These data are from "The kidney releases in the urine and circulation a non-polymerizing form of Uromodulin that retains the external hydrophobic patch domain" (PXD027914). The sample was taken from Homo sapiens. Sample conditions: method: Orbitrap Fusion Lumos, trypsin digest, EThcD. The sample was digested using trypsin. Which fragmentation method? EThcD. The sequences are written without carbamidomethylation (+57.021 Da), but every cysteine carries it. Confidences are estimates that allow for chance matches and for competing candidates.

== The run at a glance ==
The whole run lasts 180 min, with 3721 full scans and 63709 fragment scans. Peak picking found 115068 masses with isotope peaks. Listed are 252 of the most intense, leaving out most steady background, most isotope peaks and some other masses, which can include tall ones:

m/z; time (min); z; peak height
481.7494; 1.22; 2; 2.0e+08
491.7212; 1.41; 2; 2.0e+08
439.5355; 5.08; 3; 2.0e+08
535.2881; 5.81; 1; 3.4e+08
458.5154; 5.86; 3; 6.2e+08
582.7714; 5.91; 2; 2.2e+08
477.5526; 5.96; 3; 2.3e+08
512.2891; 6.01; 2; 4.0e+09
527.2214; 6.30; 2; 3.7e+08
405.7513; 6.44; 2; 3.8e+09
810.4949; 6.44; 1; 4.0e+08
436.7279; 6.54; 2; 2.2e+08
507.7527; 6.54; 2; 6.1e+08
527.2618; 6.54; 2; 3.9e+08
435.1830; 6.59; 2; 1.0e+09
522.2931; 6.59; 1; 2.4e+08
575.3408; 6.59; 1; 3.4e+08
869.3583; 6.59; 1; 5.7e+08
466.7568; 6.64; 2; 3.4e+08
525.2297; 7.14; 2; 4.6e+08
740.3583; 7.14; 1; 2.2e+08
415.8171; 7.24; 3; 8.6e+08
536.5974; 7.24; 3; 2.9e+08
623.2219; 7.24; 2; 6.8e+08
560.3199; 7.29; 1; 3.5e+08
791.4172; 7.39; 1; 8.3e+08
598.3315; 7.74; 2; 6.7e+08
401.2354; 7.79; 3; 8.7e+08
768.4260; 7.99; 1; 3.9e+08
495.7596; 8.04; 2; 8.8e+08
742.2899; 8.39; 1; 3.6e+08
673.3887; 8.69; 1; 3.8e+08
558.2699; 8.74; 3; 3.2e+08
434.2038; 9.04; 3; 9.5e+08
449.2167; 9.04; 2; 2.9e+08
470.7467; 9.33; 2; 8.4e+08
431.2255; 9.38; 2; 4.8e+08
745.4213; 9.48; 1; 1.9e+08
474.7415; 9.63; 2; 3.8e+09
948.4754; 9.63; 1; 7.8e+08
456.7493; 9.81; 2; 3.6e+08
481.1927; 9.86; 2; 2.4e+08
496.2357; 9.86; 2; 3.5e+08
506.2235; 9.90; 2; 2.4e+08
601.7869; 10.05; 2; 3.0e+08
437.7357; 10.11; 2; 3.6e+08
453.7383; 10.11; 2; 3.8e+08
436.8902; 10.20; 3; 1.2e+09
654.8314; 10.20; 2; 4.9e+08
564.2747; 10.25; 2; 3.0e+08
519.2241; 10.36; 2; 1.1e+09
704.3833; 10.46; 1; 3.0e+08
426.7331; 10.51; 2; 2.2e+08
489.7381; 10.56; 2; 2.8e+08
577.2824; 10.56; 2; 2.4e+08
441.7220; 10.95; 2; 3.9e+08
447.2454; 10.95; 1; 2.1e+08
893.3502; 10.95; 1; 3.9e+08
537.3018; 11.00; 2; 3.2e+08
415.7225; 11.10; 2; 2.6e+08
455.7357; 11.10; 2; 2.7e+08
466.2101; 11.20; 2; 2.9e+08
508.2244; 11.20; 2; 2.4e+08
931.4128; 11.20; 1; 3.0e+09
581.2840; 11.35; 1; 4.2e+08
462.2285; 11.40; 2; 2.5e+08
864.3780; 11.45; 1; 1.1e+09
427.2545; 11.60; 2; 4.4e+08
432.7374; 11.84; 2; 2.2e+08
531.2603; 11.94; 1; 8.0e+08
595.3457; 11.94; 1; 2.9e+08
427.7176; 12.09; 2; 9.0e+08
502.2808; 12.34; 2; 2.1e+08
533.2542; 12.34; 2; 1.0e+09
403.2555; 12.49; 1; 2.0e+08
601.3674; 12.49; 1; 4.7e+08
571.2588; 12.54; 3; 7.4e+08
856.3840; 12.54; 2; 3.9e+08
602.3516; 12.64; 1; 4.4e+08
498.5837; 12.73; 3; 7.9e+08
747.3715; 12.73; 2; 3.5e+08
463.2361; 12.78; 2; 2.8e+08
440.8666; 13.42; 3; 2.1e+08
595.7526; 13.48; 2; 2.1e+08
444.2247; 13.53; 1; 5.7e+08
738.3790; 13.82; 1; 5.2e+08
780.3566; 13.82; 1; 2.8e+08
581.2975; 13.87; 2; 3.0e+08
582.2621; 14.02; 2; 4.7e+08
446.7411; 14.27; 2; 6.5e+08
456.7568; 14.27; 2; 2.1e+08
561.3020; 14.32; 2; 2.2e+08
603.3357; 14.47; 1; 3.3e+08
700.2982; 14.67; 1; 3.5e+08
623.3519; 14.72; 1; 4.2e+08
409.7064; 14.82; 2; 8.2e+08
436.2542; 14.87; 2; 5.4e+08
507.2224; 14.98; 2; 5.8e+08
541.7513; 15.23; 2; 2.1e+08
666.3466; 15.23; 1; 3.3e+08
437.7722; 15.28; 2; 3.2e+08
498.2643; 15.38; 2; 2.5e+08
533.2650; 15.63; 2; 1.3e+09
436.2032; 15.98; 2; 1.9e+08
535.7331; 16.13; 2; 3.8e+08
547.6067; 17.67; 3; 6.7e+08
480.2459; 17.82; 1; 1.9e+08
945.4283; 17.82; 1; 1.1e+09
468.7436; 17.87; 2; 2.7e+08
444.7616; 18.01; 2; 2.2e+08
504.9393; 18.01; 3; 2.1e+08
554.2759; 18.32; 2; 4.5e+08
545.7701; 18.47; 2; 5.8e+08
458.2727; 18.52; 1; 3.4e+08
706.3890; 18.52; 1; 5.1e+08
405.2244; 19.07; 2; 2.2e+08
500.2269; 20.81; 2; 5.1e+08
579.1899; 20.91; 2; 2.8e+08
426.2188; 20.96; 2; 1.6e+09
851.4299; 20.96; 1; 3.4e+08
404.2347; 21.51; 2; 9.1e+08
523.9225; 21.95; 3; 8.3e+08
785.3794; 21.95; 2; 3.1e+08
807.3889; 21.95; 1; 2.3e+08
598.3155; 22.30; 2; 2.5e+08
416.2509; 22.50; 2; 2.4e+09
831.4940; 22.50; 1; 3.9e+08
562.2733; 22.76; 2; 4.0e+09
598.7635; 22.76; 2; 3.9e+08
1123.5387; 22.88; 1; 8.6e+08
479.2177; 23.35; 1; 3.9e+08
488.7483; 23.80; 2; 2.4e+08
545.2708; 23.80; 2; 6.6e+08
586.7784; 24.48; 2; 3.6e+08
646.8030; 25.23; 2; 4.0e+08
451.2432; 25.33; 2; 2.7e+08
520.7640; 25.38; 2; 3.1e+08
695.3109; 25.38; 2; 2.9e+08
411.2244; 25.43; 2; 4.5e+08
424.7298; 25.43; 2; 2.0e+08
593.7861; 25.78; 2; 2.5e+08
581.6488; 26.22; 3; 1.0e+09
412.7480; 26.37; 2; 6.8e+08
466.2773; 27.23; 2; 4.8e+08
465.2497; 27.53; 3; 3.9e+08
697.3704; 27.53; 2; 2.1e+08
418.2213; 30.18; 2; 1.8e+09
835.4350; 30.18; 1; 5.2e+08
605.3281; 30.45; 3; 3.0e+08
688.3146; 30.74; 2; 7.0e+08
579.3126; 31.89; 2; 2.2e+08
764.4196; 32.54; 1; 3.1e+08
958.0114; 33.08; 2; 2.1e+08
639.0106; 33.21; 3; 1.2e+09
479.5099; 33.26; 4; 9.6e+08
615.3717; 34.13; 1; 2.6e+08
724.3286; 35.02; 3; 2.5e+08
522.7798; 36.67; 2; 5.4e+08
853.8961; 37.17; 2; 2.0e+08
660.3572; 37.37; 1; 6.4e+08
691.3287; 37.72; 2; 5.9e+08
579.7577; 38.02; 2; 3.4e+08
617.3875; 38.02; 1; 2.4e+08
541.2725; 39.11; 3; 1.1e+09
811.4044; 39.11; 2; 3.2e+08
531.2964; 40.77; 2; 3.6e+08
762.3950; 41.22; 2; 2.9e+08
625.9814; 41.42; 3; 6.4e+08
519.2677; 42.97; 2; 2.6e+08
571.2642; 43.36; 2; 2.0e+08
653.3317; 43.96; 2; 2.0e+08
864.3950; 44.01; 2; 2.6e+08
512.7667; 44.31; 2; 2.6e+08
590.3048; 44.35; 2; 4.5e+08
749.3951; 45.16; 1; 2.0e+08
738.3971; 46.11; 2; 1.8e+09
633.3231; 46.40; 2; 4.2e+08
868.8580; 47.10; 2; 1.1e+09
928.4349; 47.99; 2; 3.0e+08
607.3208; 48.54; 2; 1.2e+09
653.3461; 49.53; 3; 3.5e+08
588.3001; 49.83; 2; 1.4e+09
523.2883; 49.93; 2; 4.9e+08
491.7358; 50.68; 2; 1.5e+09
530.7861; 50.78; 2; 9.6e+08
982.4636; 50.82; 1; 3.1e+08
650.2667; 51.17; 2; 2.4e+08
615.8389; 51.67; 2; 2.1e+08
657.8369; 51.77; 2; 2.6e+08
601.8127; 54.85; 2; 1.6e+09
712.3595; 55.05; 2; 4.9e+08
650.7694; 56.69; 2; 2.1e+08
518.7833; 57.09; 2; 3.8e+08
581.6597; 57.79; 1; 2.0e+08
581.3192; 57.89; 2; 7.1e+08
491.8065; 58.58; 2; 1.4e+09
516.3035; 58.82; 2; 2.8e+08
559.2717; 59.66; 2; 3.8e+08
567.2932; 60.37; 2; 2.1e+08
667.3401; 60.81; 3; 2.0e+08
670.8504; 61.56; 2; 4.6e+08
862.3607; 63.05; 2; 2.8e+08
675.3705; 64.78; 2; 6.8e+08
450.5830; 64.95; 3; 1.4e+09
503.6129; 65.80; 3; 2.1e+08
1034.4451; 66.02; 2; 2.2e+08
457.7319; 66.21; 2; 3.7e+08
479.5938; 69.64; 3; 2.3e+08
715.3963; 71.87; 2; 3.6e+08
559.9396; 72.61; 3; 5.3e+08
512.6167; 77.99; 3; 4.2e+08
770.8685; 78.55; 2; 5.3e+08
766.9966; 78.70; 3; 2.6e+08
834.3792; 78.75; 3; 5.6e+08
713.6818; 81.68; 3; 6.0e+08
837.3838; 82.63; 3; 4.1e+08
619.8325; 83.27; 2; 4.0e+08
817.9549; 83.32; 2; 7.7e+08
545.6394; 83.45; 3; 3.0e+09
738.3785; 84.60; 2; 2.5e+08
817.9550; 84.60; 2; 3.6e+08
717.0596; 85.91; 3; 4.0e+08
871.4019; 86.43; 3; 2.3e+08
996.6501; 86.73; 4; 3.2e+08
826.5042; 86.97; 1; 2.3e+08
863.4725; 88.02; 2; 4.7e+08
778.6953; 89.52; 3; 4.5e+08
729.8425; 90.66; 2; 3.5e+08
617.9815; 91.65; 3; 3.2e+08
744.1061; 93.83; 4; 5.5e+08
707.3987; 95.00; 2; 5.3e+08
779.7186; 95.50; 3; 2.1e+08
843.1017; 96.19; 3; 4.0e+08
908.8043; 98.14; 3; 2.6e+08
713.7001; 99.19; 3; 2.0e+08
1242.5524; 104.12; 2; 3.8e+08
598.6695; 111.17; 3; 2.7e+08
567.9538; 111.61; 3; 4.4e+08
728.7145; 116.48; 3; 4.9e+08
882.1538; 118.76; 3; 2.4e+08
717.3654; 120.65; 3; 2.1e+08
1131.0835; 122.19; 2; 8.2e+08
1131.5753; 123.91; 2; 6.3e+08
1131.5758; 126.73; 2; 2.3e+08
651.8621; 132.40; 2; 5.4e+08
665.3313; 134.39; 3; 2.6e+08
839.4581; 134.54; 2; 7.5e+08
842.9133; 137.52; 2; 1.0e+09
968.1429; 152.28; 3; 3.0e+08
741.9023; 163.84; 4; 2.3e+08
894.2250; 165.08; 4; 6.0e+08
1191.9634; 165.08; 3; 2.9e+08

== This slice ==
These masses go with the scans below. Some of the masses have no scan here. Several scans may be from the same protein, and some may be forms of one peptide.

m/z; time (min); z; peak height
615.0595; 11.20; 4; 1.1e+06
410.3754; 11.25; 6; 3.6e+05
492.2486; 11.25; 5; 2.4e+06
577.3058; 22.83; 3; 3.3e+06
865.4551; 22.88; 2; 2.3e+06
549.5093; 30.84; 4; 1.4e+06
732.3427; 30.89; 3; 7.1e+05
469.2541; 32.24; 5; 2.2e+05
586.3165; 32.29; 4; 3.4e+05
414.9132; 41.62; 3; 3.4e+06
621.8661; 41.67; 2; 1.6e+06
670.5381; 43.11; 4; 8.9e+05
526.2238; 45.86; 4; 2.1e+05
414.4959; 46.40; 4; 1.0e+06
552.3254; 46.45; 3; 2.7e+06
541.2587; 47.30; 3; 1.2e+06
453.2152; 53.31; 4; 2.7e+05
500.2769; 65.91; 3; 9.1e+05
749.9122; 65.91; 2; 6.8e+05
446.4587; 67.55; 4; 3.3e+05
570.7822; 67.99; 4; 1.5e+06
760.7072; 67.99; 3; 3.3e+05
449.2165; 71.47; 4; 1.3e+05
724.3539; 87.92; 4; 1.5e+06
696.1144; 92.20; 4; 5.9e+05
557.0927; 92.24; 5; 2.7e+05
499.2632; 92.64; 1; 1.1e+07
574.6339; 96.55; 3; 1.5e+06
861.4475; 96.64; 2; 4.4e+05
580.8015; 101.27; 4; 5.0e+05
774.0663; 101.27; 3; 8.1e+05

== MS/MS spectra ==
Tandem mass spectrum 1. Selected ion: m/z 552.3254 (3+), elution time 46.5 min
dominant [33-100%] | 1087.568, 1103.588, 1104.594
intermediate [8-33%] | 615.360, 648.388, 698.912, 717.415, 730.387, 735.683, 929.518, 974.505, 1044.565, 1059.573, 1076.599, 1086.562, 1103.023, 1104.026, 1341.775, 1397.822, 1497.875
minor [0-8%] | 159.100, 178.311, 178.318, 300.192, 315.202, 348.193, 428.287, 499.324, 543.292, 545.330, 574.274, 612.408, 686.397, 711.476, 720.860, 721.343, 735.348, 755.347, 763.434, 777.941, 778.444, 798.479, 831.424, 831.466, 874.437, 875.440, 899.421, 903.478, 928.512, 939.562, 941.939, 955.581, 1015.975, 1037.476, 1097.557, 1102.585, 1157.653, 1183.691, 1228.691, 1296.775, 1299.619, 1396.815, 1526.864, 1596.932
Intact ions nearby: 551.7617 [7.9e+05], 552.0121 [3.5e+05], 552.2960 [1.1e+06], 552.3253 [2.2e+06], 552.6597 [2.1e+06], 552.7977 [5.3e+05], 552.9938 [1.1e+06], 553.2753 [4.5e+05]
Peptide candidates: {"LETLDKNNVLAIRR": "very strong, 99%"}
Protein: Olfactomedin-4 (OLFM4, Q6UX06)
Interpreted peaks: 159.100 is z(1) | 315.202 is z(2) | 428.287 is z(3) | 499.324 is z(4) | 612.408 is z(5) | 648.388 is z(11) 2+ | 698.912 is z(12) 2+ | 711.476 is z(6) | 717.415 is c(6) | 763.434 is z(13) 2+ | 831.466 is c(7) | 939.562 is z(8) | 955.581 is y(8) | 1044.565 is c(9) | 1157.653 is c(10) | 1183.691 is z(10)+H | 1228.691 is c(11) | 1296.775 is z(11)+H | 1341.775 is c(12) | 1396.815 is z(12) | 1397.822 is z(12)+H | 1497.875 is c(13) | 1526.864 is z(13)+H

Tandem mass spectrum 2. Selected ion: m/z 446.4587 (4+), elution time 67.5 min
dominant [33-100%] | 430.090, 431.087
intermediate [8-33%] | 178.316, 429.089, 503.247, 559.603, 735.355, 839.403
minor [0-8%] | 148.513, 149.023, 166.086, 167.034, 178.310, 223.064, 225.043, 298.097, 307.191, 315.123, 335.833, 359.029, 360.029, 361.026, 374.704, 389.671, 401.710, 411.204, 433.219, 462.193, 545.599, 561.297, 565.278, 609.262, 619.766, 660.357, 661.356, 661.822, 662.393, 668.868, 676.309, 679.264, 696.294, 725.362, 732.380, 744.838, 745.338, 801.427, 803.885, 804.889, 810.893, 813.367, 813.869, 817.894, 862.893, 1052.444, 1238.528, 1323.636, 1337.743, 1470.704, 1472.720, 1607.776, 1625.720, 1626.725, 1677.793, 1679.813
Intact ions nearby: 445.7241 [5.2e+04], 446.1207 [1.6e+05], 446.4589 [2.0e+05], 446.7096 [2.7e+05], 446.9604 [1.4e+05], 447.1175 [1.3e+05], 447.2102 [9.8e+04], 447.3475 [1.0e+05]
Peptide candidates: {"CHFFSVPCWLHHR": "very strong, 99%"}
Protein: Napsin-A (NAPSA, O96009)
Interpreted peaks: 298.097 is b(2) | 315.123 is c(2) | 335.833 is y(7) 3+ | 374.704 is y(5) 2+ | 389.671 is b(6) 2+ | 433.219 is z(3) | 462.193 is c(3) | 503.247 is y(7) 2+ | 609.262 is c(4) | 619.766 is c(9) 2+ | 661.822 is z(10) 2+ | 676.309 is c(10) 2+ | 679.264 is b(5) | 696.294 is c(5) | 732.380 is z(5) | 735.355 is z(11) 2+ | 744.838 is c(11) 2+ | 745.338 is c(11) 2+ 13C | 803.885 is z(12) 2+ | 813.367 is c(12) 2+ | 813.869 is c(12) 2+ 13C | 1052.444 is c(8) | 1238.528 is c(9) | 1323.636 is z(10)+H | 1470.704 is z(11)+H | 1607.776 is z(12)+H | 1625.720 is c(12) | 1626.725 is c(12) 13C

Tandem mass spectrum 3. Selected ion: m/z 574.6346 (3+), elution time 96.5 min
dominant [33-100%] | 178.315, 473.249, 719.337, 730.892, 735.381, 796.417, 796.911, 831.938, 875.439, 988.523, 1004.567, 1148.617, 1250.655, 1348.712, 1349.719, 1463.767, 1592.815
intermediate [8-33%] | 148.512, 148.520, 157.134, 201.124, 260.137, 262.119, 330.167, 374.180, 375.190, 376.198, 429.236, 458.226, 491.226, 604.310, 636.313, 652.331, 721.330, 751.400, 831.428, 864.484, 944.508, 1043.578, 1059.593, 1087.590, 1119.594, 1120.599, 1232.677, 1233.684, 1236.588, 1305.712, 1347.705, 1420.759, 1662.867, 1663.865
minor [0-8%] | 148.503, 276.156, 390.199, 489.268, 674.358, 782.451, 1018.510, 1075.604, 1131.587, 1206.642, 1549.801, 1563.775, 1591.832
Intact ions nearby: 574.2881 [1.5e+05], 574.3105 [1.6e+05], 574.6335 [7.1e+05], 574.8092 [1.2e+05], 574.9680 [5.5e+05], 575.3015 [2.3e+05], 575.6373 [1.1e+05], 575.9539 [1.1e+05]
Peptide candidates: {"NFPDLDRIVYVNEK": "very strong, 99%"}
Protein: Carboxypeptidase E (CPE, P16870)
Interpreted peaks: 260.137 is z(2) | 262.119 is b(2) | 276.156 is y(2) | 374.180 is z(3) | 375.190 is z(3)+H | 376.198 is c(3) | 390.199 is y(3) | 473.249 is z(4) | 489.268 is y(4) | 491.226 is c(4) | 604.310 is c(5) | 636.313 is z(5) | 652.331 is y(5) | 674.358 is z(11) 2+ | 719.337 is c(6) | 730.892 is y(12) 2+ | 735.381 is z(6) | 751.400 is y(6) | 796.417 is z(13) 2+ | 796.911 is c(13) 2+ | 864.484 is y(7) | 875.439 is c(7) | 988.523 is c(8) | 1004.567 is z(8) | 1087.590 is c(9) | 1119.594 is z(9) | 1120.599 is z(9)+H | 1232.677 is z(10) | 1233.684 is z(10)+H | 1250.655 is c(10) | 1347.705 is z(11) | 1348.712 is z(11)+H | 1349.719 is c(11) | 1463.767 is c(12) | 1591.832 is z(13) | 1592.815 is c(13)

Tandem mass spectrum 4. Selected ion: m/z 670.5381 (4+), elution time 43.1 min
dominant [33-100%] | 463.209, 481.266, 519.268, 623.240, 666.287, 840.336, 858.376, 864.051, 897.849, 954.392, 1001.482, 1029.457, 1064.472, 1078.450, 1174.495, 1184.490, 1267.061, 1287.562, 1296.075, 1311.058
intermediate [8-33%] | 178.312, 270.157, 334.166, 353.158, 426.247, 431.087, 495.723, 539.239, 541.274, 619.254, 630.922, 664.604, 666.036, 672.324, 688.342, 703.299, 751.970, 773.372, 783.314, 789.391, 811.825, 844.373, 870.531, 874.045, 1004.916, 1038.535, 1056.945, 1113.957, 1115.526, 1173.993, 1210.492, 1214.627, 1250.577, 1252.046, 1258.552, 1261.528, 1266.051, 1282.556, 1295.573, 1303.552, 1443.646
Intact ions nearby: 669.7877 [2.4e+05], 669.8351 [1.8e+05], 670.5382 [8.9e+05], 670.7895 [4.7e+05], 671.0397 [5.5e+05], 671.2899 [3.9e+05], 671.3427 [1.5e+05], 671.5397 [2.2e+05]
Peptide candidates: {"CRECRPGGSCAPCGGDLTFDPGPR": "very strong, 99%"}
Protein: Ephrin type-B receptor 4 (EPHB4, P54760)
Interpreted peaks: 334.166 is c(2) | 426.247 is y(4) | 463.209 is c(3) | 495.723 is c(8) 2+ | 539.239 is c(9) 2+ | 541.274 is y(5) | 619.254 is c(10) 2+ | 623.240 is c(4) | 630.922 is b(17) 3+ | 664.604 is b(18) 3+ | 666.036 is p-H2O 4+ | 666.287 is p-NH3 4+ | 672.324 is z(6) | 688.342 is y(6) | 703.299 is c(12) 2+ | 751.970 is b(20) 3+ | 773.372 is z(7) | 783.314 is c(13) 2+ | 789.391 is y(7) | 811.825 is c(14) 2+ | 840.336 is c(15) 2+ | 897.849 is c(16) 2+ | 954.392 is c(17) 2+ | 1001.482 is z(9) | 1004.916 is c(18) 2+ | 1029.457 is z(20) 2+ | 1078.450 is c(19) 2+ | 1115.526 is z(11) | 1173.993 is z(22) 2+ | 1174.495 is z(22) 2+ 13C | 1184.490 is c(21) 2+ | 1252.046 is z(23) 2+ | 1261.528 is c(23) 2+ | 1443.646 is z(14)

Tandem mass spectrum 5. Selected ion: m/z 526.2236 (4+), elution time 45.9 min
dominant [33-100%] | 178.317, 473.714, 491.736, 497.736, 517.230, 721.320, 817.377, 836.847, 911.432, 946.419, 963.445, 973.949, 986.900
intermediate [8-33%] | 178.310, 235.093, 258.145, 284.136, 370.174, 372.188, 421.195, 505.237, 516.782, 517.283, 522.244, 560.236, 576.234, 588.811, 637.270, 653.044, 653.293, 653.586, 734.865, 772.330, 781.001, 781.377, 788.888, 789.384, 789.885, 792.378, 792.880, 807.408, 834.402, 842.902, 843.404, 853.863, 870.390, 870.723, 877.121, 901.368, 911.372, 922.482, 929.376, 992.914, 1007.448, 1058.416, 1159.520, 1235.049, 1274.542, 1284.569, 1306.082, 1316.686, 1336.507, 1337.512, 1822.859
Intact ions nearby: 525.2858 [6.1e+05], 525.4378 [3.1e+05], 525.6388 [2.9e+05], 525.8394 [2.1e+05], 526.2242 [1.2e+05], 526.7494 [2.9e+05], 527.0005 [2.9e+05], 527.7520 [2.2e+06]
Peptide candidates: {"YTDYYIWHDCTHENGK": "very strong, 99%"}
Protein: Amino acid transporter heavy chain SLC3A1 (SLC3A1, Q07837)
Interpreted peaks: 560.236 is c(4) | 772.330 is z(12) 2+ | 836.847 is c(12) 2+ | 853.863 is z(13) 2+ | 901.368 is c(13) 2+ | 911.372 is z(14) 2+ | 986.900 is c(15) 2+ | 1159.520 is c(8) | 1274.542 is c(9)

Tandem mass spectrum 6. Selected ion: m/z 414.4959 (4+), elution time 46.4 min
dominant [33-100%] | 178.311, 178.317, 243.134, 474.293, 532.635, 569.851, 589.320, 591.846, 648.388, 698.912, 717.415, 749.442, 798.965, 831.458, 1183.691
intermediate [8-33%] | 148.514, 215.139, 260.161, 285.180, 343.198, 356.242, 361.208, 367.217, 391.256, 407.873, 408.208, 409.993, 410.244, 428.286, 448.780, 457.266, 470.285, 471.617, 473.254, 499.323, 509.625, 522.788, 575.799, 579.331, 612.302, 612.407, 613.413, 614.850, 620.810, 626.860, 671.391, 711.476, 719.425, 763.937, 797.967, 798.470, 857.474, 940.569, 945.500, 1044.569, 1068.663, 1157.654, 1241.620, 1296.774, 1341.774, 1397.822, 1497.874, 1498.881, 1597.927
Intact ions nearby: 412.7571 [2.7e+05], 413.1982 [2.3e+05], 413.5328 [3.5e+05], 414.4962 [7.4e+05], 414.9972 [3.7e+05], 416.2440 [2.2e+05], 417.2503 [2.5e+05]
Same neutral mass as scan 1, in a different charge state and at about the same time. Recurring here: scan 1's c(12), c(13), z(3), z(4), z(5), z(6), z(11) 2+ and z(12) 2+.
Peptide candidates: {"LETLDKNNVLAIRR": "very strong, 99%"}
Protein: Olfactomedin-4 (OLFM4, Q6UX06)
Interpreted peaks: 215.139 is a(2) | 243.134 is b(2) | 260.161 is c(2) | 356.242 is z(6) 2+ | 361.208 is c(3) | 409.993 is p-H2O 4+ | 410.244 is p-H2O 4+ 13C | 428.286 is z(3) | 457.266 is b(4) | 470.285 is z(8) 2+ | 471.617 is y(12) 3+ | 473.254 is c(8) 2+ | 474.293 is c(4) | 499.323 is z(4) | 522.788 is c(9) 2+ | 579.331 is c(10) 2+ | 589.320 is c(5) | 591.846 is z(10) 2+ | 612.407 is z(5) | 613.413 is z(5)+H | 614.850 is c(11) 2+ | 648.388 is z(11) 2+ | 671.391 is c(12) 2+ | 698.912 is z(12) 2+ | 711.476 is z(6) | 717.415 is c(6) | 749.442 is c(13) 2+ | 831.458 is c(7) | 940.569 is z(8)+H | 945.500 is c(8) | 1044.569 is c(9) | 1068.663 is z(9)+H | 1157.654 is c(10) | 1183.691 is z(10)+H | 1296.774 is z(11)+H | 1341.774 is c(12) | 1397.822 is z(12)+H | 1497.874 is c(13) | 1498.881 is c(13) 13C

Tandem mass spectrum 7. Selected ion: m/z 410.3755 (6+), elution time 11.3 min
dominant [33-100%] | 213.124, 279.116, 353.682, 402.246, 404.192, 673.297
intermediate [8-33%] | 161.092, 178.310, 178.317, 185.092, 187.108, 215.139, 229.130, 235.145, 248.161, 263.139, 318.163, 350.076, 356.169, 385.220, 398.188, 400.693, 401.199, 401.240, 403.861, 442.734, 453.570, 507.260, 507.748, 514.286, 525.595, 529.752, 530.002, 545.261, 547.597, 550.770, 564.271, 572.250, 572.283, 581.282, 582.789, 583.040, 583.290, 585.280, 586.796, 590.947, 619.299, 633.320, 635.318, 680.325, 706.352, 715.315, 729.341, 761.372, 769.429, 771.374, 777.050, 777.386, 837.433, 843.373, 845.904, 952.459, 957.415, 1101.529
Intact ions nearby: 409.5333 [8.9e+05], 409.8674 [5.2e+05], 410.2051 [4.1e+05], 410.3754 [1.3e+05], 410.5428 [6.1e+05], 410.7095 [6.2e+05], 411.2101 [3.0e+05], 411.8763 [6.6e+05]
Peptide candidates: {"VGNPLDRDTDHGPQNHHAHLVK": "strong, 90%"}
Protein: Cytosolic 10-formyltetrahydrofolate dehydrogenase (ALDH1L1, O75891)
Interpreted peaks: 385.220 is c(4) | 442.734 is c(8) 2+ | 453.570 is z(12) 3+ | 525.595 is z(14) 3+ | 545.261 is c(15) 3+ | 550.770 is c(10) 2+ | 590.947 is c(16) 3+ | 619.299 is c(11) 2+ | 769.429 is c(7)

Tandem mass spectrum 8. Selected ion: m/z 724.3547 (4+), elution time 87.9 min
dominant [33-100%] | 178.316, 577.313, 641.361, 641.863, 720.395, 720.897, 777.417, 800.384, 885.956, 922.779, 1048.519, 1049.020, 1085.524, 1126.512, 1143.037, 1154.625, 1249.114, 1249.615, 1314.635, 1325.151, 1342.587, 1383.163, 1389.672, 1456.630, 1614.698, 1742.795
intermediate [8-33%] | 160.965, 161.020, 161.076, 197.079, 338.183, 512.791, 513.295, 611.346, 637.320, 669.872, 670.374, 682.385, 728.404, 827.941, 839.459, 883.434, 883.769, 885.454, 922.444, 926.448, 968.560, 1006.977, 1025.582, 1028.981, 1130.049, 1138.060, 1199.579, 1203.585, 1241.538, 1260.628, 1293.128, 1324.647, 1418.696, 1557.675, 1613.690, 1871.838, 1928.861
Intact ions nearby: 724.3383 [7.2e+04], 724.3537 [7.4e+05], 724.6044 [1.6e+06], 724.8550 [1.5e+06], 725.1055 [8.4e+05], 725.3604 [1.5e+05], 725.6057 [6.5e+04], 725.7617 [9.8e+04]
Peptide candidates: {"TEEIFYYYDTNTGKEGKLDIVMHK": "very strong, 99%"}
Protein: Olfactomedin-4 (OLFM4, Q6UX06)
Interpreted peaks: 512.791 is z(9) 2+ | 577.313 is z(10) 2+ | 611.346 is z(5) | 637.320 is c(5) | 641.361 is z(11) 2+ | 641.863 is z(11) 2+ 13C | 669.872 is z(12) 2+ | 720.395 is z(13) 2+ | 720.897 is z(13) 2+ 13C | 728.404 is y(13) 2+ | 777.417 is z(14) 2+ | 800.384 is c(6) | 827.941 is z(15) 2+ | 839.459 is z(7) | 883.434 is z(22) 3+ | 883.769 is z(22) 3+ 13C | 885.454 is z(16) 2+ | 885.956 is z(16) 2+ 13C | 922.444 is c(23) 3+ | 922.779 is c(23) 3+ 13C | 926.448 is z(23) 3+ | 968.560 is z(8)+H | 1025.582 is z(9)+H | 1028.981 is c(17) 2+ | 1048.519 is z(18) 2+ | 1049.020 is z(18) 2+ 13C | 1085.524 is c(18) 2+ | 1126.512 is c(8) | 1130.049 is z(19) 2+ | 1138.060 is y(19) 2+ | 1143.037 is c(19) 2+ | 1154.625 is z(10)+H | 1199.579 is c(20) 2+ | 1203.585 is z(20) 2+ | 1241.538 is c(9) | 1249.114 is c(21) 2+ | 1249.615 is c(21) 2+ 13C | 1314.635 is c(22) 2+ | 1324.647 is z(22) 2+ | 1325.151 is z(22) 2+ 13C | 1342.587 is c(10) | 1383.163 is c(23) 2+ | 1456.630 is c(11) | 1557.675 is c(12) | 1613.690 is c(13)-H | 1614.698 is c(13) | 1742.795 is c(14) | 1871.838 is c(15) | 1928.861 is c(16)

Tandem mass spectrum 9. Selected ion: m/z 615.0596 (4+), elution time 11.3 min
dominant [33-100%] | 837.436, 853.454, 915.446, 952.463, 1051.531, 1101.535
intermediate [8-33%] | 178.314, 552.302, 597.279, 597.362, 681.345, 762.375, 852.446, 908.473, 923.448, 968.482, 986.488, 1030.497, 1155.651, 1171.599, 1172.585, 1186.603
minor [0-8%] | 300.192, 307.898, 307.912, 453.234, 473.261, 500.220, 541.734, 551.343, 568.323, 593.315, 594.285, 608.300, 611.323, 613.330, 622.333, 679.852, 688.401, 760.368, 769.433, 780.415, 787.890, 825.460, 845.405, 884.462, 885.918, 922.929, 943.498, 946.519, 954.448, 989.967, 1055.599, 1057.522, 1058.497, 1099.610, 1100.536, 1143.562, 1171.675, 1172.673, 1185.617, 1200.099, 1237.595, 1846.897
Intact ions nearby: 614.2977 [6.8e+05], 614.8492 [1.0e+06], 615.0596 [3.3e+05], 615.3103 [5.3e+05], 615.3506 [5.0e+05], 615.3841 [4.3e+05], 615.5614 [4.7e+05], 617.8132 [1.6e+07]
Peptide candidates: {"VGNPLDRDTDHGPQNHHAHLVK": "strong, 90%"}
Protein: Cytosolic 10-formyltetrahydrofolate dehydrogenase (ALDH1L1, O75891)
Interpreted peaks: 551.343 is z(5) | 611.323 is z(11) 2+ | 613.330 is c(6) | 679.852 is z(12) 2+ | 688.401 is z(6) | 760.368 is c(14) 2+ | 762.375 is z(20) 3+ | 769.433 is c(7) | 787.890 is z(14) 2+ | 825.460 is z(7) | 845.405 is z(15) 2+ | 884.462 is c(8) | 885.918 is c(16) 2+ | 923.448 is z(16) 2+ | 954.448 is c(17) 2+ | 968.482 is b(9) | 989.967 is c(18) 2+ | 1058.497 is c(19) 2+ | 1100.536 is c(10) | 1237.595 is c(11)

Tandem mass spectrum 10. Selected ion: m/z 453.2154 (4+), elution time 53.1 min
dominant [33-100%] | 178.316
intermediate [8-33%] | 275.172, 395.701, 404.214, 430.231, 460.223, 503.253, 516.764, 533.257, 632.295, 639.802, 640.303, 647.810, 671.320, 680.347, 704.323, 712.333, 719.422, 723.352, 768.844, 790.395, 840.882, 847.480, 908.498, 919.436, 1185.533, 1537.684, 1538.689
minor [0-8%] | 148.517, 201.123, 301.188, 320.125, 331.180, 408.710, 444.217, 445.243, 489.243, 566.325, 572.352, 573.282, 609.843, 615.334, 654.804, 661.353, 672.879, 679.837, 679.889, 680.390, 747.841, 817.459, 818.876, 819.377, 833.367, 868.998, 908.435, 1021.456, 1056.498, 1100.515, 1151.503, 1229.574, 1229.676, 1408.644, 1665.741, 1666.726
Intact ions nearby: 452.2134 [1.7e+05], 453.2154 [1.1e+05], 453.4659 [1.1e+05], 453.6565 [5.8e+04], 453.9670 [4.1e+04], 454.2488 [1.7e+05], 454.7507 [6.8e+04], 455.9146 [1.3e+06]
Peptide candidates: {"KEEEKEELM[Oxidation]EWWK": "very strong, 99%"}
Protein: Carboxypeptidase E (CPE, P16870)
Interpreted peaks: 275.172 is c(2) | 331.180 is c(5) 2+ | 395.701 is c(6) 2+ | 404.214 is c(3) | 460.223 is c(7) 2+ | 503.253 is z(3) | 516.764 is c(8) 2+ | 533.257 is c(4) | 632.295 is z(4) | 639.802 is z(9) 2+ | 640.303 is z(9) 2+ 13C | 647.810 is y(9) 2+ | 654.804 is c(10) 2+ | 661.353 is c(5) | 704.323 is z(10) 2+ | 712.333 is y(10) 2+ | 747.841 is c(11) 2+ | 768.844 is z(11) 2+ | 790.395 is c(6) | 833.367 is z(12) 2+ | 840.882 is c(12) 2+ | 908.435 is y(6) | 919.436 is c(7) | 1021.456 is z(7) | 1151.503 is z(8)+H | 1408.644 is z(10)+H | 1537.684 is z(11)+H | 1538.689 is z(11)+H 13C | 1666.726 is z(12)+H

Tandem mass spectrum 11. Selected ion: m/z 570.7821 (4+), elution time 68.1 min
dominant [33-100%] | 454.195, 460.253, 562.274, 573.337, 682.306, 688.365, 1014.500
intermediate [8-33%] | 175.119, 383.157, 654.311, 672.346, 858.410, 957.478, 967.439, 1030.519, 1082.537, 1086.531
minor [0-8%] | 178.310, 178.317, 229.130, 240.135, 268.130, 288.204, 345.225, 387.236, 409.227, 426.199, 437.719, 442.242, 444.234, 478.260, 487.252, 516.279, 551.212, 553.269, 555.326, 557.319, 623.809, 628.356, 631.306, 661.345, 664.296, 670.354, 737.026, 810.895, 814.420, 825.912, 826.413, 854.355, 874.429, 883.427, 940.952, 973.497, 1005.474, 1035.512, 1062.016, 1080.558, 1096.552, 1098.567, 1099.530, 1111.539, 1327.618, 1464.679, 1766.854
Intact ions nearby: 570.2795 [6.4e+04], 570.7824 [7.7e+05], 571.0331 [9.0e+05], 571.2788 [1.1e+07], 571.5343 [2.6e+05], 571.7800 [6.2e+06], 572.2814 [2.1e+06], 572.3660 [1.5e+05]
Peptide candidates: {"LQQEDGISFEYHRYPELR": "strong, 90%"}
Protein: Carboxypeptidase E (CPE, P16870)
Interpreted peaks: 175.119 is y(1) | 288.204 is y(2) | 387.236 is c(3) | 409.227 is z(6) 2+ | 516.279 is c(4) | 623.809 is z(9) 2+ | 631.306 is c(5) | 661.345 is z(5) | 810.895 is c(13) 2+ | 825.912 is z(13) 2+ | 826.413 is z(13) 2+ 13C | 883.427 is z(14) 2+ | 940.952 is c(15) 2+ | 1005.474 is c(16) 2+ | 1035.512 is c(9) | 1062.016 is c(17) 2+ | 1327.618 is c(11) | 1464.679 is c(12) | 1766.854 is z(14)+H

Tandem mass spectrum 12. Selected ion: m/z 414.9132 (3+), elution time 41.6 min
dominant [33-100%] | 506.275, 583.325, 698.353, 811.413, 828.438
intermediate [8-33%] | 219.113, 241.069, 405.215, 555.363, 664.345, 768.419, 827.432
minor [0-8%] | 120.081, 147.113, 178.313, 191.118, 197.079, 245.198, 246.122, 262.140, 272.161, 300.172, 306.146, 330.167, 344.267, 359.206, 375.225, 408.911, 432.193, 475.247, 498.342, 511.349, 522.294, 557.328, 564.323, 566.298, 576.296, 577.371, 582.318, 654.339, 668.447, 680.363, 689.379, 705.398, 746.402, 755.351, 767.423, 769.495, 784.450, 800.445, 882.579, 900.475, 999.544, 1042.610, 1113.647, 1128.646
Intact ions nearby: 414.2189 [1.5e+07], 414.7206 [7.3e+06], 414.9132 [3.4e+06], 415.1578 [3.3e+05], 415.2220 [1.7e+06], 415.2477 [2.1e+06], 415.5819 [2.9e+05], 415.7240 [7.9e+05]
Peptide candidates: {"VKVGPGLTLCAK": "strong, 90%"}
Protein: Napsin-A (NAPSA, O96009)
Interpreted peaks: 147.113 is y(1) | 245.198 is c(2) | 344.267 is c(3) | 408.911 is p-H2O 3+ | 475.247 is z(4) | 498.342 is c(5) | 555.363 is c(6) | 557.328 is c(11) 2+ | 564.323 is z(11) 2+ | 576.296 is z(5) | 668.447 is c(7) | 689.379 is z(6) | 705.398 is y(6) | 746.402 is z(7) | 769.495 is c(8) | 882.579 is c(9) | 900.475 is z(9) | 999.544 is z(10) | 1042.610 is c(10) | 1113.647 is c(11) | 1128.646 is z(11)+H

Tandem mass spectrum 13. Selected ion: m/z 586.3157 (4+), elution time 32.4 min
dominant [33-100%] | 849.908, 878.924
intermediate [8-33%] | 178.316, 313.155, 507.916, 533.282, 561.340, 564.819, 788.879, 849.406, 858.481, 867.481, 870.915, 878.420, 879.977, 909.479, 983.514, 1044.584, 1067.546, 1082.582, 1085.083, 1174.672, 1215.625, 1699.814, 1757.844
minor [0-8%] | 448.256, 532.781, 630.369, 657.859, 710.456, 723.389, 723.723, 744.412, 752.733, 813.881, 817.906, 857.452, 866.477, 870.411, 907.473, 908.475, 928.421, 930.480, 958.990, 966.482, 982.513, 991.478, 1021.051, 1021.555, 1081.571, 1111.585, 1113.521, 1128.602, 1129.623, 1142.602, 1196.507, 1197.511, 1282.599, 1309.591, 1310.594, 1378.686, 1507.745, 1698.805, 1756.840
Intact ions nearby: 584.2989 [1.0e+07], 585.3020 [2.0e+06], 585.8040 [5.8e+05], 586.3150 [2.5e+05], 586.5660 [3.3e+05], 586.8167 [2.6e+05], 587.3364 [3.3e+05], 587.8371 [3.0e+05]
Peptide candidates: {"ASQGIRNDLGWYQQKPGKAPK": "strong, 90%"}
Protein: Immunoglobulin kappa variable 1-6 (IGKV1-6, A0A0C4DH72) (or a close relative)
Interpreted peaks: 564.819 is z(10) 2+ | 630.369 is c(6) | 657.859 is z(11) 2+ | 710.456 is z(7)+H | 723.389 is z(19) 3+ | 723.723 is z(19) 3+ 13C | 744.412 is c(7) | 817.906 is c(14) 2+ | 857.452 is z(15) 2+ | 930.480 is c(16) 2+ | 958.990 is c(17) 2+ | 1215.625 is c(11) | 1378.686 is c(12)

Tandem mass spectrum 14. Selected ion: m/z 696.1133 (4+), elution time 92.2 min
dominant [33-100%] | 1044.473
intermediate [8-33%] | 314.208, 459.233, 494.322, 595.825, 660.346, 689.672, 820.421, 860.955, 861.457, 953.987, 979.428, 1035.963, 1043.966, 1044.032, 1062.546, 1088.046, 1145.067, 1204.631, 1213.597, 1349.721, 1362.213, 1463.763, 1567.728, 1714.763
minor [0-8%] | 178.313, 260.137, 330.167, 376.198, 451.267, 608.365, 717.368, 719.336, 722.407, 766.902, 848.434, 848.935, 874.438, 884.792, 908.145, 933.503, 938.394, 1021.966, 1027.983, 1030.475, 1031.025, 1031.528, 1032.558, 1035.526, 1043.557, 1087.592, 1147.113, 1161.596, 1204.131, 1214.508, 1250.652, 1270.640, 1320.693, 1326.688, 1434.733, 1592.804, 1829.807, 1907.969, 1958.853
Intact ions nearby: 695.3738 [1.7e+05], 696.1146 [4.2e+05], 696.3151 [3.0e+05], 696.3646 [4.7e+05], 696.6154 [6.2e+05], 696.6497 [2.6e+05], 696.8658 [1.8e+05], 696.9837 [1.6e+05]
Relative to scan 3, this peptide measures about 1059.54 Da heavier. Recurring here: that scan's c(3), c(6), c(9), c(10), c(11), c(12) and c(13). Shifted by that mass, divided by the ion's charge: that scan's c(13) 2+ to 1326.688 (c(23) 2+ here), z(11) 2+ to 1204.131 (z(21) 2+ here).
Peptide candidates: {"NFPDLDRIVYVNEKEGGPNNHLLK": "very strong, 99%"}
Protein: Carboxypeptidase E (CPE, P16870)
Interpreted peaks: 376.198 is c(3) | 494.322 is z(4) | 595.825 is z(11) 2+ | 608.365 is z(5) | 660.346 is z(12) 2+ | 717.368 is z(13) 2+ | 719.336 is c(6) | 722.407 is z(6) | 766.902 is z(14) 2+ | 848.434 is z(15) 2+ | 848.935 is z(15) 2+ 13C | 860.955 is c(14) 2+ | 861.457 is c(14) 2+ 13C | 884.792 is c(23) 3+ | 933.503 is z(9) | 953.987 is c(16) 2+ | 1031.025 is c(18) 2+ | 1031.528 is c(18) 2+ 13C | 1032.558 is z(18) 2+ | 1062.546 is z(10) | 1087.592 is c(9) | 1088.046 is c(19) 2+ | 1145.067 is c(20) 2+ | 1204.131 is z(21) 2+ | 1204.631 is z(21) 2+ 13C | 1213.597 is c(21) 2+ | 1250.652 is c(10) | 1320.693 is z(12)+H | 1326.688 is c(23) 2+ | 1349.721 is c(11) | 1434.733 is z(13)+H | 1463.763 is c(12) | 1592.804 is c(13)

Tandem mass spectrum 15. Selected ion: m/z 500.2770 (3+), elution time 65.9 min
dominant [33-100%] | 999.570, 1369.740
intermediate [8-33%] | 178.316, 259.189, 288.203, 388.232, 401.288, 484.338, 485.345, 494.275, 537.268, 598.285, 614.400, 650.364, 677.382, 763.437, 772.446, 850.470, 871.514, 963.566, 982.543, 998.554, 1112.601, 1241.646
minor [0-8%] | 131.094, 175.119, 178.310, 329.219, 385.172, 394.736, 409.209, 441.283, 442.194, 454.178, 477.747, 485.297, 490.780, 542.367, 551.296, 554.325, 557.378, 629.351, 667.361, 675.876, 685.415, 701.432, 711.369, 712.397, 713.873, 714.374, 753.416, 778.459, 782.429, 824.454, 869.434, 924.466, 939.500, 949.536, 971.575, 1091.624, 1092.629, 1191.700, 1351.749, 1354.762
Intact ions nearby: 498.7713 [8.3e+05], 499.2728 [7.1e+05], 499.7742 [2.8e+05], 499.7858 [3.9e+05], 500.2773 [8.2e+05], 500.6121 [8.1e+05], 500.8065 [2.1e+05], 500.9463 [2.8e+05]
Peptide candidates: {"EYVQLISVYEKK": "very strong, 99%"}
Protein: Olfactomedin-4 (OLFM4, Q6UX06)
Interpreted peaks: 131.094 is z(1) | 259.189 is z(2) | 388.232 is z(3) | 409.209 is c(3) | 494.275 is p-H2O 3+ | 537.268 is c(4) | 551.296 is z(4) | 554.325 is y(9) 2+ | 650.364 is z(5) | 677.382 is z(11) 2+ | 753.416 is y(6) | 763.437 is c(6) | 850.470 is c(7) | 949.536 is c(8) | 963.566 is z(8) | 1091.624 is z(9) | 1092.629 is z(9)+H | 1112.601 is c(9) | 1191.700 is z(10)+H | 1241.646 is c(10) | 1354.762 is z(11)+H | 1369.740 is c(11)

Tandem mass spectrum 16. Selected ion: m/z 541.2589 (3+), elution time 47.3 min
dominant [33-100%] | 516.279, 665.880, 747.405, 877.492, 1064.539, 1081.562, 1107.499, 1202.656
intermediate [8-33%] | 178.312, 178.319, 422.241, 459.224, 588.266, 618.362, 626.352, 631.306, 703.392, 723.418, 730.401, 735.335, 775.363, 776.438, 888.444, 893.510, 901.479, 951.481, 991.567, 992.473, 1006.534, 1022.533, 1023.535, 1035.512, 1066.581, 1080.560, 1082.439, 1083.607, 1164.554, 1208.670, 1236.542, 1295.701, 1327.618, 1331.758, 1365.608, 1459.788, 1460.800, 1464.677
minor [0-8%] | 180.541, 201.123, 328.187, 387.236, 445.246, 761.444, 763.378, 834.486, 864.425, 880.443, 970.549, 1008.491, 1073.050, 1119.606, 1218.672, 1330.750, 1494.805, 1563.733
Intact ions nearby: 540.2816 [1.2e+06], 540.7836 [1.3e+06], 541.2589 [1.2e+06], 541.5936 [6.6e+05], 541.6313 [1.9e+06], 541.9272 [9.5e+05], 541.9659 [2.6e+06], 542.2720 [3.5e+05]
Relative to scan 11, the neutral mass is about 658.34 Da lighter. The peaks in common include scan 11's c(3), c(4), c(5), c(9), c(11) and c(12).
Peptide candidates: {"LQQEDGISFEYHR": "very strong, 98%"}
Protein: Carboxypeptidase E (CPE, P16870)
Interpreted peaks: 387.236 is c(3) | 459.224 is z(3) | 516.279 is c(4) | 588.266 is z(4) | 631.306 is c(5) | 735.335 is z(5) | 888.444 is c(8) | 992.473 is z(8) | 1008.491 is y(8) | 1035.512 is c(9) | 1107.499 is z(9) | 1164.554 is c(10) | 1236.542 is z(10) | 1327.618 is c(11) | 1365.608 is z(11)+H | 1464.677 is c(12)
Apparently also in the isolation window: FEKVPEGPIPPSTPK, charge 3, m/z 541.63; its peaks: 626.352 is y(6) | 893.510 is y(9) | 1119.606 is y(11) | 1218.672 is y(12)

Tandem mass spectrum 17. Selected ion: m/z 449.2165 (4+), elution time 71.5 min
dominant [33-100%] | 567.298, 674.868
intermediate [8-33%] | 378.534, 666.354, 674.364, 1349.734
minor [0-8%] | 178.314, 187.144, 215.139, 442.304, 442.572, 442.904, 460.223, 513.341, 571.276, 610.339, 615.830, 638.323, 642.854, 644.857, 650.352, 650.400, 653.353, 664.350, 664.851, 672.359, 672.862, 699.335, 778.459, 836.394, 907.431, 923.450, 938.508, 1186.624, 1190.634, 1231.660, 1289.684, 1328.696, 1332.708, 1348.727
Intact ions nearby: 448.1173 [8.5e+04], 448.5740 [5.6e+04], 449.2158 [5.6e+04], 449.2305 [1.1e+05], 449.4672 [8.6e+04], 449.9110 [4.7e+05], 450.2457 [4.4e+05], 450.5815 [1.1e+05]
Peptide candidates: {"KEEEKEELMEWWK": "weak, 60%"}
Protein: Carboxypeptidase E (CPE, P16870), if the peptide is right
Interpreted peaks: 460.223 is c(7) 2+

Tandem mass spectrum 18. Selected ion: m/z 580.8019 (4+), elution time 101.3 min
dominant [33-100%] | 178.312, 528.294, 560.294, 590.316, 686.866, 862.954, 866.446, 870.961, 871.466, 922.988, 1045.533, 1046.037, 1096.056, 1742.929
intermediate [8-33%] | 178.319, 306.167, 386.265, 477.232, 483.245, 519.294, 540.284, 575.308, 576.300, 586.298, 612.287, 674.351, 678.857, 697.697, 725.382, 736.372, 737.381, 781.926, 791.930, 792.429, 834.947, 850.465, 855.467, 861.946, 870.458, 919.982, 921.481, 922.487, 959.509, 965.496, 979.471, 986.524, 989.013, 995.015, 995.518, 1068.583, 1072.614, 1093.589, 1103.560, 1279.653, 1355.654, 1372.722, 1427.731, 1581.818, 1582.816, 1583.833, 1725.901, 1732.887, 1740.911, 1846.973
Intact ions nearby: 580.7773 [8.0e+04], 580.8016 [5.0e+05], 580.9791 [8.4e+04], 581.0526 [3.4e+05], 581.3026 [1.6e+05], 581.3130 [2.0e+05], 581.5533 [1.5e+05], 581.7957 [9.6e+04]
Peptide candidates: {"VDTSGIFLDKGEGLIFEHNTK": "very strong, 99%"}
Protein: Amino acid transporter heavy chain SLC3A1 (SLC3A1, Q07837)
Interpreted peaks: 477.232 is c(5) | 483.245 is z(4) | 576.300 is p-H2O 4+ | 586.298 is z(10) 2+ | 590.316 is c(6) | 612.287 is z(5) | 678.857 is z(12) 2+ | 686.866 is y(12) 2+ | 725.382 is c(14) 2+ | 736.372 is z(13) 2+ | 737.381 is c(7) | 781.926 is c(15) 2+ | 850.465 is c(8) | 855.467 is c(16) 2+ | 866.446 is z(15) 2+ | 919.982 is c(17) 2+ | 922.487 is y(16)-NH3 2+ | 922.988 is z(16) 2+ | 959.509 is y(17) 2+ | 965.496 is c(9) | 995.015 is z(18) 2+ | 995.518 is z(18) 2+ 13C | 1045.533 is c(19) 2+ | 1046.037 is c(19) 2+ 13C | 1093.589 is c(10) | 1096.056 is c(20) 2+ | 1279.653 is c(12) | 1372.722 is y(12) | 1582.816 is y(14)-H2O | 1732.887 is z(15)+H

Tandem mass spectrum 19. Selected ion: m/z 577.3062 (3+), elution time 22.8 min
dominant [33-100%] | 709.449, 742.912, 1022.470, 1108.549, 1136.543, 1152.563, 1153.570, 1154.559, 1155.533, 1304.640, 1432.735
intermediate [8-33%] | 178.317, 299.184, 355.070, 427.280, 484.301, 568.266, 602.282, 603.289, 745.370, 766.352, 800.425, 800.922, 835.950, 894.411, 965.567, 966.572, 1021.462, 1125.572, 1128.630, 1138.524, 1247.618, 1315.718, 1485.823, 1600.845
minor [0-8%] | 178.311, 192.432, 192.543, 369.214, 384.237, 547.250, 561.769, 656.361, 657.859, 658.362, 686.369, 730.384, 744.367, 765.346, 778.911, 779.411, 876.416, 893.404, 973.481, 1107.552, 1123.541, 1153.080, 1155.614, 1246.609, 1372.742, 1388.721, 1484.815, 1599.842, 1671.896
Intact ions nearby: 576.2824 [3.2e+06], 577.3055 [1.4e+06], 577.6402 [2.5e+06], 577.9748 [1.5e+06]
Against scan 13, the neutral mass is about 612.34 Da lighter. Shared peaks include scan 13's z(11) 2+. Moved by the same mass: scan 13's c(11) to 603.289 (c(5) here), c(12) to 766.352 (c(6) here).
Peptide candidates: {"NDLGWYQQKPGKAPK": "very strong, 99%"}
Protein: Immunoglobulin kappa variable 1-6 (IGKV1-6, A0A0C4DH72) (or a close relative)
Interpreted peaks: 299.184 is z(3) | 427.280 is z(4) | 484.301 is z(5) | 602.282 is c(5)-H | 603.289 is c(5) | 657.859 is z(11) 2+ | 658.362 is z(11) 2+ 13C | 686.369 is z(12) 2+ | 709.449 is z(7) | 742.912 is z(13) 2+ | 765.346 is c(6)-H | 766.352 is c(6) | 800.425 is z(14) 2+ | 800.922 is c(14) 2+ | 893.404 is c(7)-H | 894.411 is c(7) | 965.567 is z(9) | 966.572 is z(9)+H | 1021.462 is c(8)-H | 1022.470 is c(8) | 1128.630 is z(10) | 1246.609 is c(10)-H | 1247.618 is c(10) | 1304.640 is c(11) | 1315.718 is z(11)+H | 1372.742 is z(12)+H | 1432.735 is c(12) | 1484.815 is z(13) | 1485.823 is z(13)+H | 1599.842 is z(14) | 1600.845 is z(14)+H

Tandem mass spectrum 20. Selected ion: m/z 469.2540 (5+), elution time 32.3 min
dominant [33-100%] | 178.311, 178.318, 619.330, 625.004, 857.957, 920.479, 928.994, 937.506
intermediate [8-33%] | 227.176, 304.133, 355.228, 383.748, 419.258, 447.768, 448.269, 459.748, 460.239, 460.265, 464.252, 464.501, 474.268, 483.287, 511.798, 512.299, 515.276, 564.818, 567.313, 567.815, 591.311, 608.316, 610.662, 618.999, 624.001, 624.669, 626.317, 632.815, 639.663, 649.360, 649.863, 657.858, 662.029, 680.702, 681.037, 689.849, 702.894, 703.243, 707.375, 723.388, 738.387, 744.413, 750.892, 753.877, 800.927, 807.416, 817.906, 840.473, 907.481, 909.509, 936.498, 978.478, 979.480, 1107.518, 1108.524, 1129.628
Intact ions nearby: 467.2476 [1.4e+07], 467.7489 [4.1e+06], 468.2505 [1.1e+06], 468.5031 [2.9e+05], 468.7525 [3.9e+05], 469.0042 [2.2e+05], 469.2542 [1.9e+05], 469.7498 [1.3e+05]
Same neutral mass as scan 13, in a different charge state and at about the same time. Recurring here: that scan's c(7), c(14) 2+, z(10) 2+, z(11) 2+ and z(19) 3+.
Peptide candidates: {"ASQGIRNDLGWYQQKPGKAPK": "very strong, 99%"}
Protein: Immunoglobulin kappa variable 1-6 (IGKV1-6, A0A0C4DH72) (or a close relative)
Interpreted peaks: 355.228 is z(7) 2+ | 419.258 is z(8) 2+ | 474.268 is c(5) | 483.287 is z(9) 2+ | 515.276 is c(10) 2+ | 564.818 is z(10) 2+ | 608.316 is c(11) 2+ | 624.001 is z(16) 3+ | 639.663 is c(17) 3+ | 657.858 is z(11) 2+ | 680.702 is z(18) 3+ | 681.037 is z(18) 3+ 13C | 689.849 is c(12) 2+ | 723.388 is z(19) 3+ | 738.387 is c(20) 3+ | 744.413 is c(7) | 753.877 is c(13) 2+ | 817.906 is c(14) 2+

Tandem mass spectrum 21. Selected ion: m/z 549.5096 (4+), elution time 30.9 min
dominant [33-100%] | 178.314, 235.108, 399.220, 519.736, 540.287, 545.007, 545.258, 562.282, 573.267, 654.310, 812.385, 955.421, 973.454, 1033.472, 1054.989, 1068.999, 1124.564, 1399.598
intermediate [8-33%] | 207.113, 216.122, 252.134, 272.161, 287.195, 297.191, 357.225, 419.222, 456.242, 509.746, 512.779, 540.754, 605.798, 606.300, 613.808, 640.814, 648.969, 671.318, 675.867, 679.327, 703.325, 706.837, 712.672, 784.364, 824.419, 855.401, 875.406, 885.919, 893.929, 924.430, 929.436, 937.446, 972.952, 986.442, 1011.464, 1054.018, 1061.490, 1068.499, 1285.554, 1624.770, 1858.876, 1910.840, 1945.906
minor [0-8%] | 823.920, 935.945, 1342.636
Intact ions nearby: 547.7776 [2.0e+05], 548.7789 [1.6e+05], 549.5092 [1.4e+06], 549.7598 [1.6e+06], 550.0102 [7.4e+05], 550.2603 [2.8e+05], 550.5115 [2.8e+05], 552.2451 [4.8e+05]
Peptide candidates: {"AYSSFNPAMSDPNRPPCRK": "very strong, 99%"}
Protein: Carboxypeptidase E (CPE, P16870)
Interpreted peaks: 207.113 is a(2) | 235.108 is b(2) | 252.134 is c(2) | 287.195 is z(2) | 399.220 is z(6) 2+ | 456.242 is z(7) 2+ | 512.779 is y(8) 2+ | 545.007 is p-H2O 4+ | 545.258 is p-NH3 4+ | 562.282 is z(9) 2+ | 573.267 is c(5) | 605.798 is z(10) 2+ | 606.300 is z(10) 2+ 13C | 613.808 is y(10) 2+ | 648.969 is z(17) 3+ | 654.310 is y(17) 3+ | 671.318 is z(11) 2+ | 679.327 is y(11) 2+ | 703.325 is z(18) 3+ | 706.837 is z(12) 2+ | 784.364 is c(7) | 812.385 is z(14) 2+ | 855.401 is c(8) | 875.406 is c(16) 2+ | 885.919 is z(15) 2+ | 893.929 is y(15) 2+ | 929.436 is z(16) 2+ | 937.446 is y(16) 2+ | 955.421 is c(17) 2+ | 972.952 is z(17) 2+ | 986.442 is c(9) | 1033.472 is c(18) 2+ | 1124.564 is z(9)+H | 1285.554 is c(12) | 1342.636 is z(11)+H | 1399.598 is c(13) | 1624.770 is z(14)+H | 1858.876 is z(16)+H | 1945.906 is z(17)+H

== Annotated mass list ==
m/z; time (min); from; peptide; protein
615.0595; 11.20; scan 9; VGNPLDRDTDHGPQNHHAHLVK; ALDH1L1
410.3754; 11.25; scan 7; VGNPLDRDTDHGPQNHHAHLVK; ALDH1L1
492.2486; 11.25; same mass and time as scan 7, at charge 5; VGNPLDRDTDHGPQNHHAHLVK; ALDH1L1
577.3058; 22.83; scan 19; NDLGWYQQKPGKAPK; IGKV1-6 (or a close relative)
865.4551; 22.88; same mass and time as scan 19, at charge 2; NDLGWYQQKPGKAPK; IGKV1-6 (or a close relative)
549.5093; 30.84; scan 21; AYSSFNPAMSDPNRPPCRK; CPE
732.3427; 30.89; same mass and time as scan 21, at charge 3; AYSSFNPAMSDPNRPPCRK; CPE
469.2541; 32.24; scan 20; ASQGIRNDLGWYQQKPGKAPK; IGKV1-6 (or a close relative)
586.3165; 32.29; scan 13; ASQGIRNDLGWYQQKPGKAPK; IGKV1-6 (or a close relative)
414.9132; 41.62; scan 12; VKVGPGLTLCAK; NAPSA
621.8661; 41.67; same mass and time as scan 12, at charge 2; VKVGPGLTLCAK; NAPSA
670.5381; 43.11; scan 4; CRECRPGGSCAPCGGDLTFDPGPR; EPHB4
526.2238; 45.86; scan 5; YTDYYIWHDCTHENGK; SLC3A1
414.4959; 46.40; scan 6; LETLDKNNVLAIRR; OLFM4
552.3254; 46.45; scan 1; LETLDKNNVLAIRR; OLFM4
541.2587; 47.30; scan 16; LQQEDGISFEYHR; CPE
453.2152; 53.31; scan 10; KEEEKEELM[Oxidation]EWWK; CPE
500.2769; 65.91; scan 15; EYVQLISVYEKK; OLFM4
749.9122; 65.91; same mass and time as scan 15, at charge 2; EYVQLISVYEKK; OLFM4
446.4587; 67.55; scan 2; CHFFSVPCWLHHR; NAPSA
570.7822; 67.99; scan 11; LQQEDGISFEYHRYPELR; CPE
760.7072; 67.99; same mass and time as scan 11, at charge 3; LQQEDGISFEYHRYPELR; CPE
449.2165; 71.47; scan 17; KEEEKEELMEWWK (uncertain); CPE, if the peptide is right
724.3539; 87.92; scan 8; TEEIFYYYDTNTGKEGKLDIVMHK; OLFM4
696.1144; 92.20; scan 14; NFPDLDRIVYVNEKEGGPNNHLLK; CPE
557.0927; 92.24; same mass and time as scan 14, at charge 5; NFPDLDRIVYVNEKEGGPNNHLLK; CPE
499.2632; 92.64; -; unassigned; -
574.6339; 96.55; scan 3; NFPDLDRIVYVNEK; CPE
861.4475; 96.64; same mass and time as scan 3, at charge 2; NFPDLDRIVYVNEK; CPE
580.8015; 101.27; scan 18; VDTSGIFLDKGEGLIFEHNTK; SLC3A1
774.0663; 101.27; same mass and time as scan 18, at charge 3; VDTSGIFLDKGEGLIFEHNTK; SLC3A1

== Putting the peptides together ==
- Scans 1, 6, 8 and 15: 3 peptides of Olfactomedin-4 (OLFM4, Q6UX06). These scans cover residues 122-133, 201-214 and 450-473 of its 510 residues.
- Scans 2 and 12: 2 peptides of Napsin-A (NAPSA, O96009). These scans cover residues 109-121 and 265-276 of its 420 residues.
- Scans 3, 10, 11, 14, 16 and 21: 6 peptides of Carboxypeptidase E (CPE, P16870). These scans cover residues 43-60, 190-213, 284-302 and 456-468 of its 476 residues. Scan 17 may belong here too.
- Scans 5 and 18: 2 peptides of Amino acid transporter heavy chain SLC3A1 (SLC3A1, Q07837). These scans cover residues 233-248 and 633-653 of its 685 residues.
- Scans 13, 19 and 20: 2 peptides of Immunoglobulin kappa variable 1-6 (IGKV1-6, A0A0C4DH72). These scans cover residues 47-67 of its 117 residues. Each could also come from a close relative.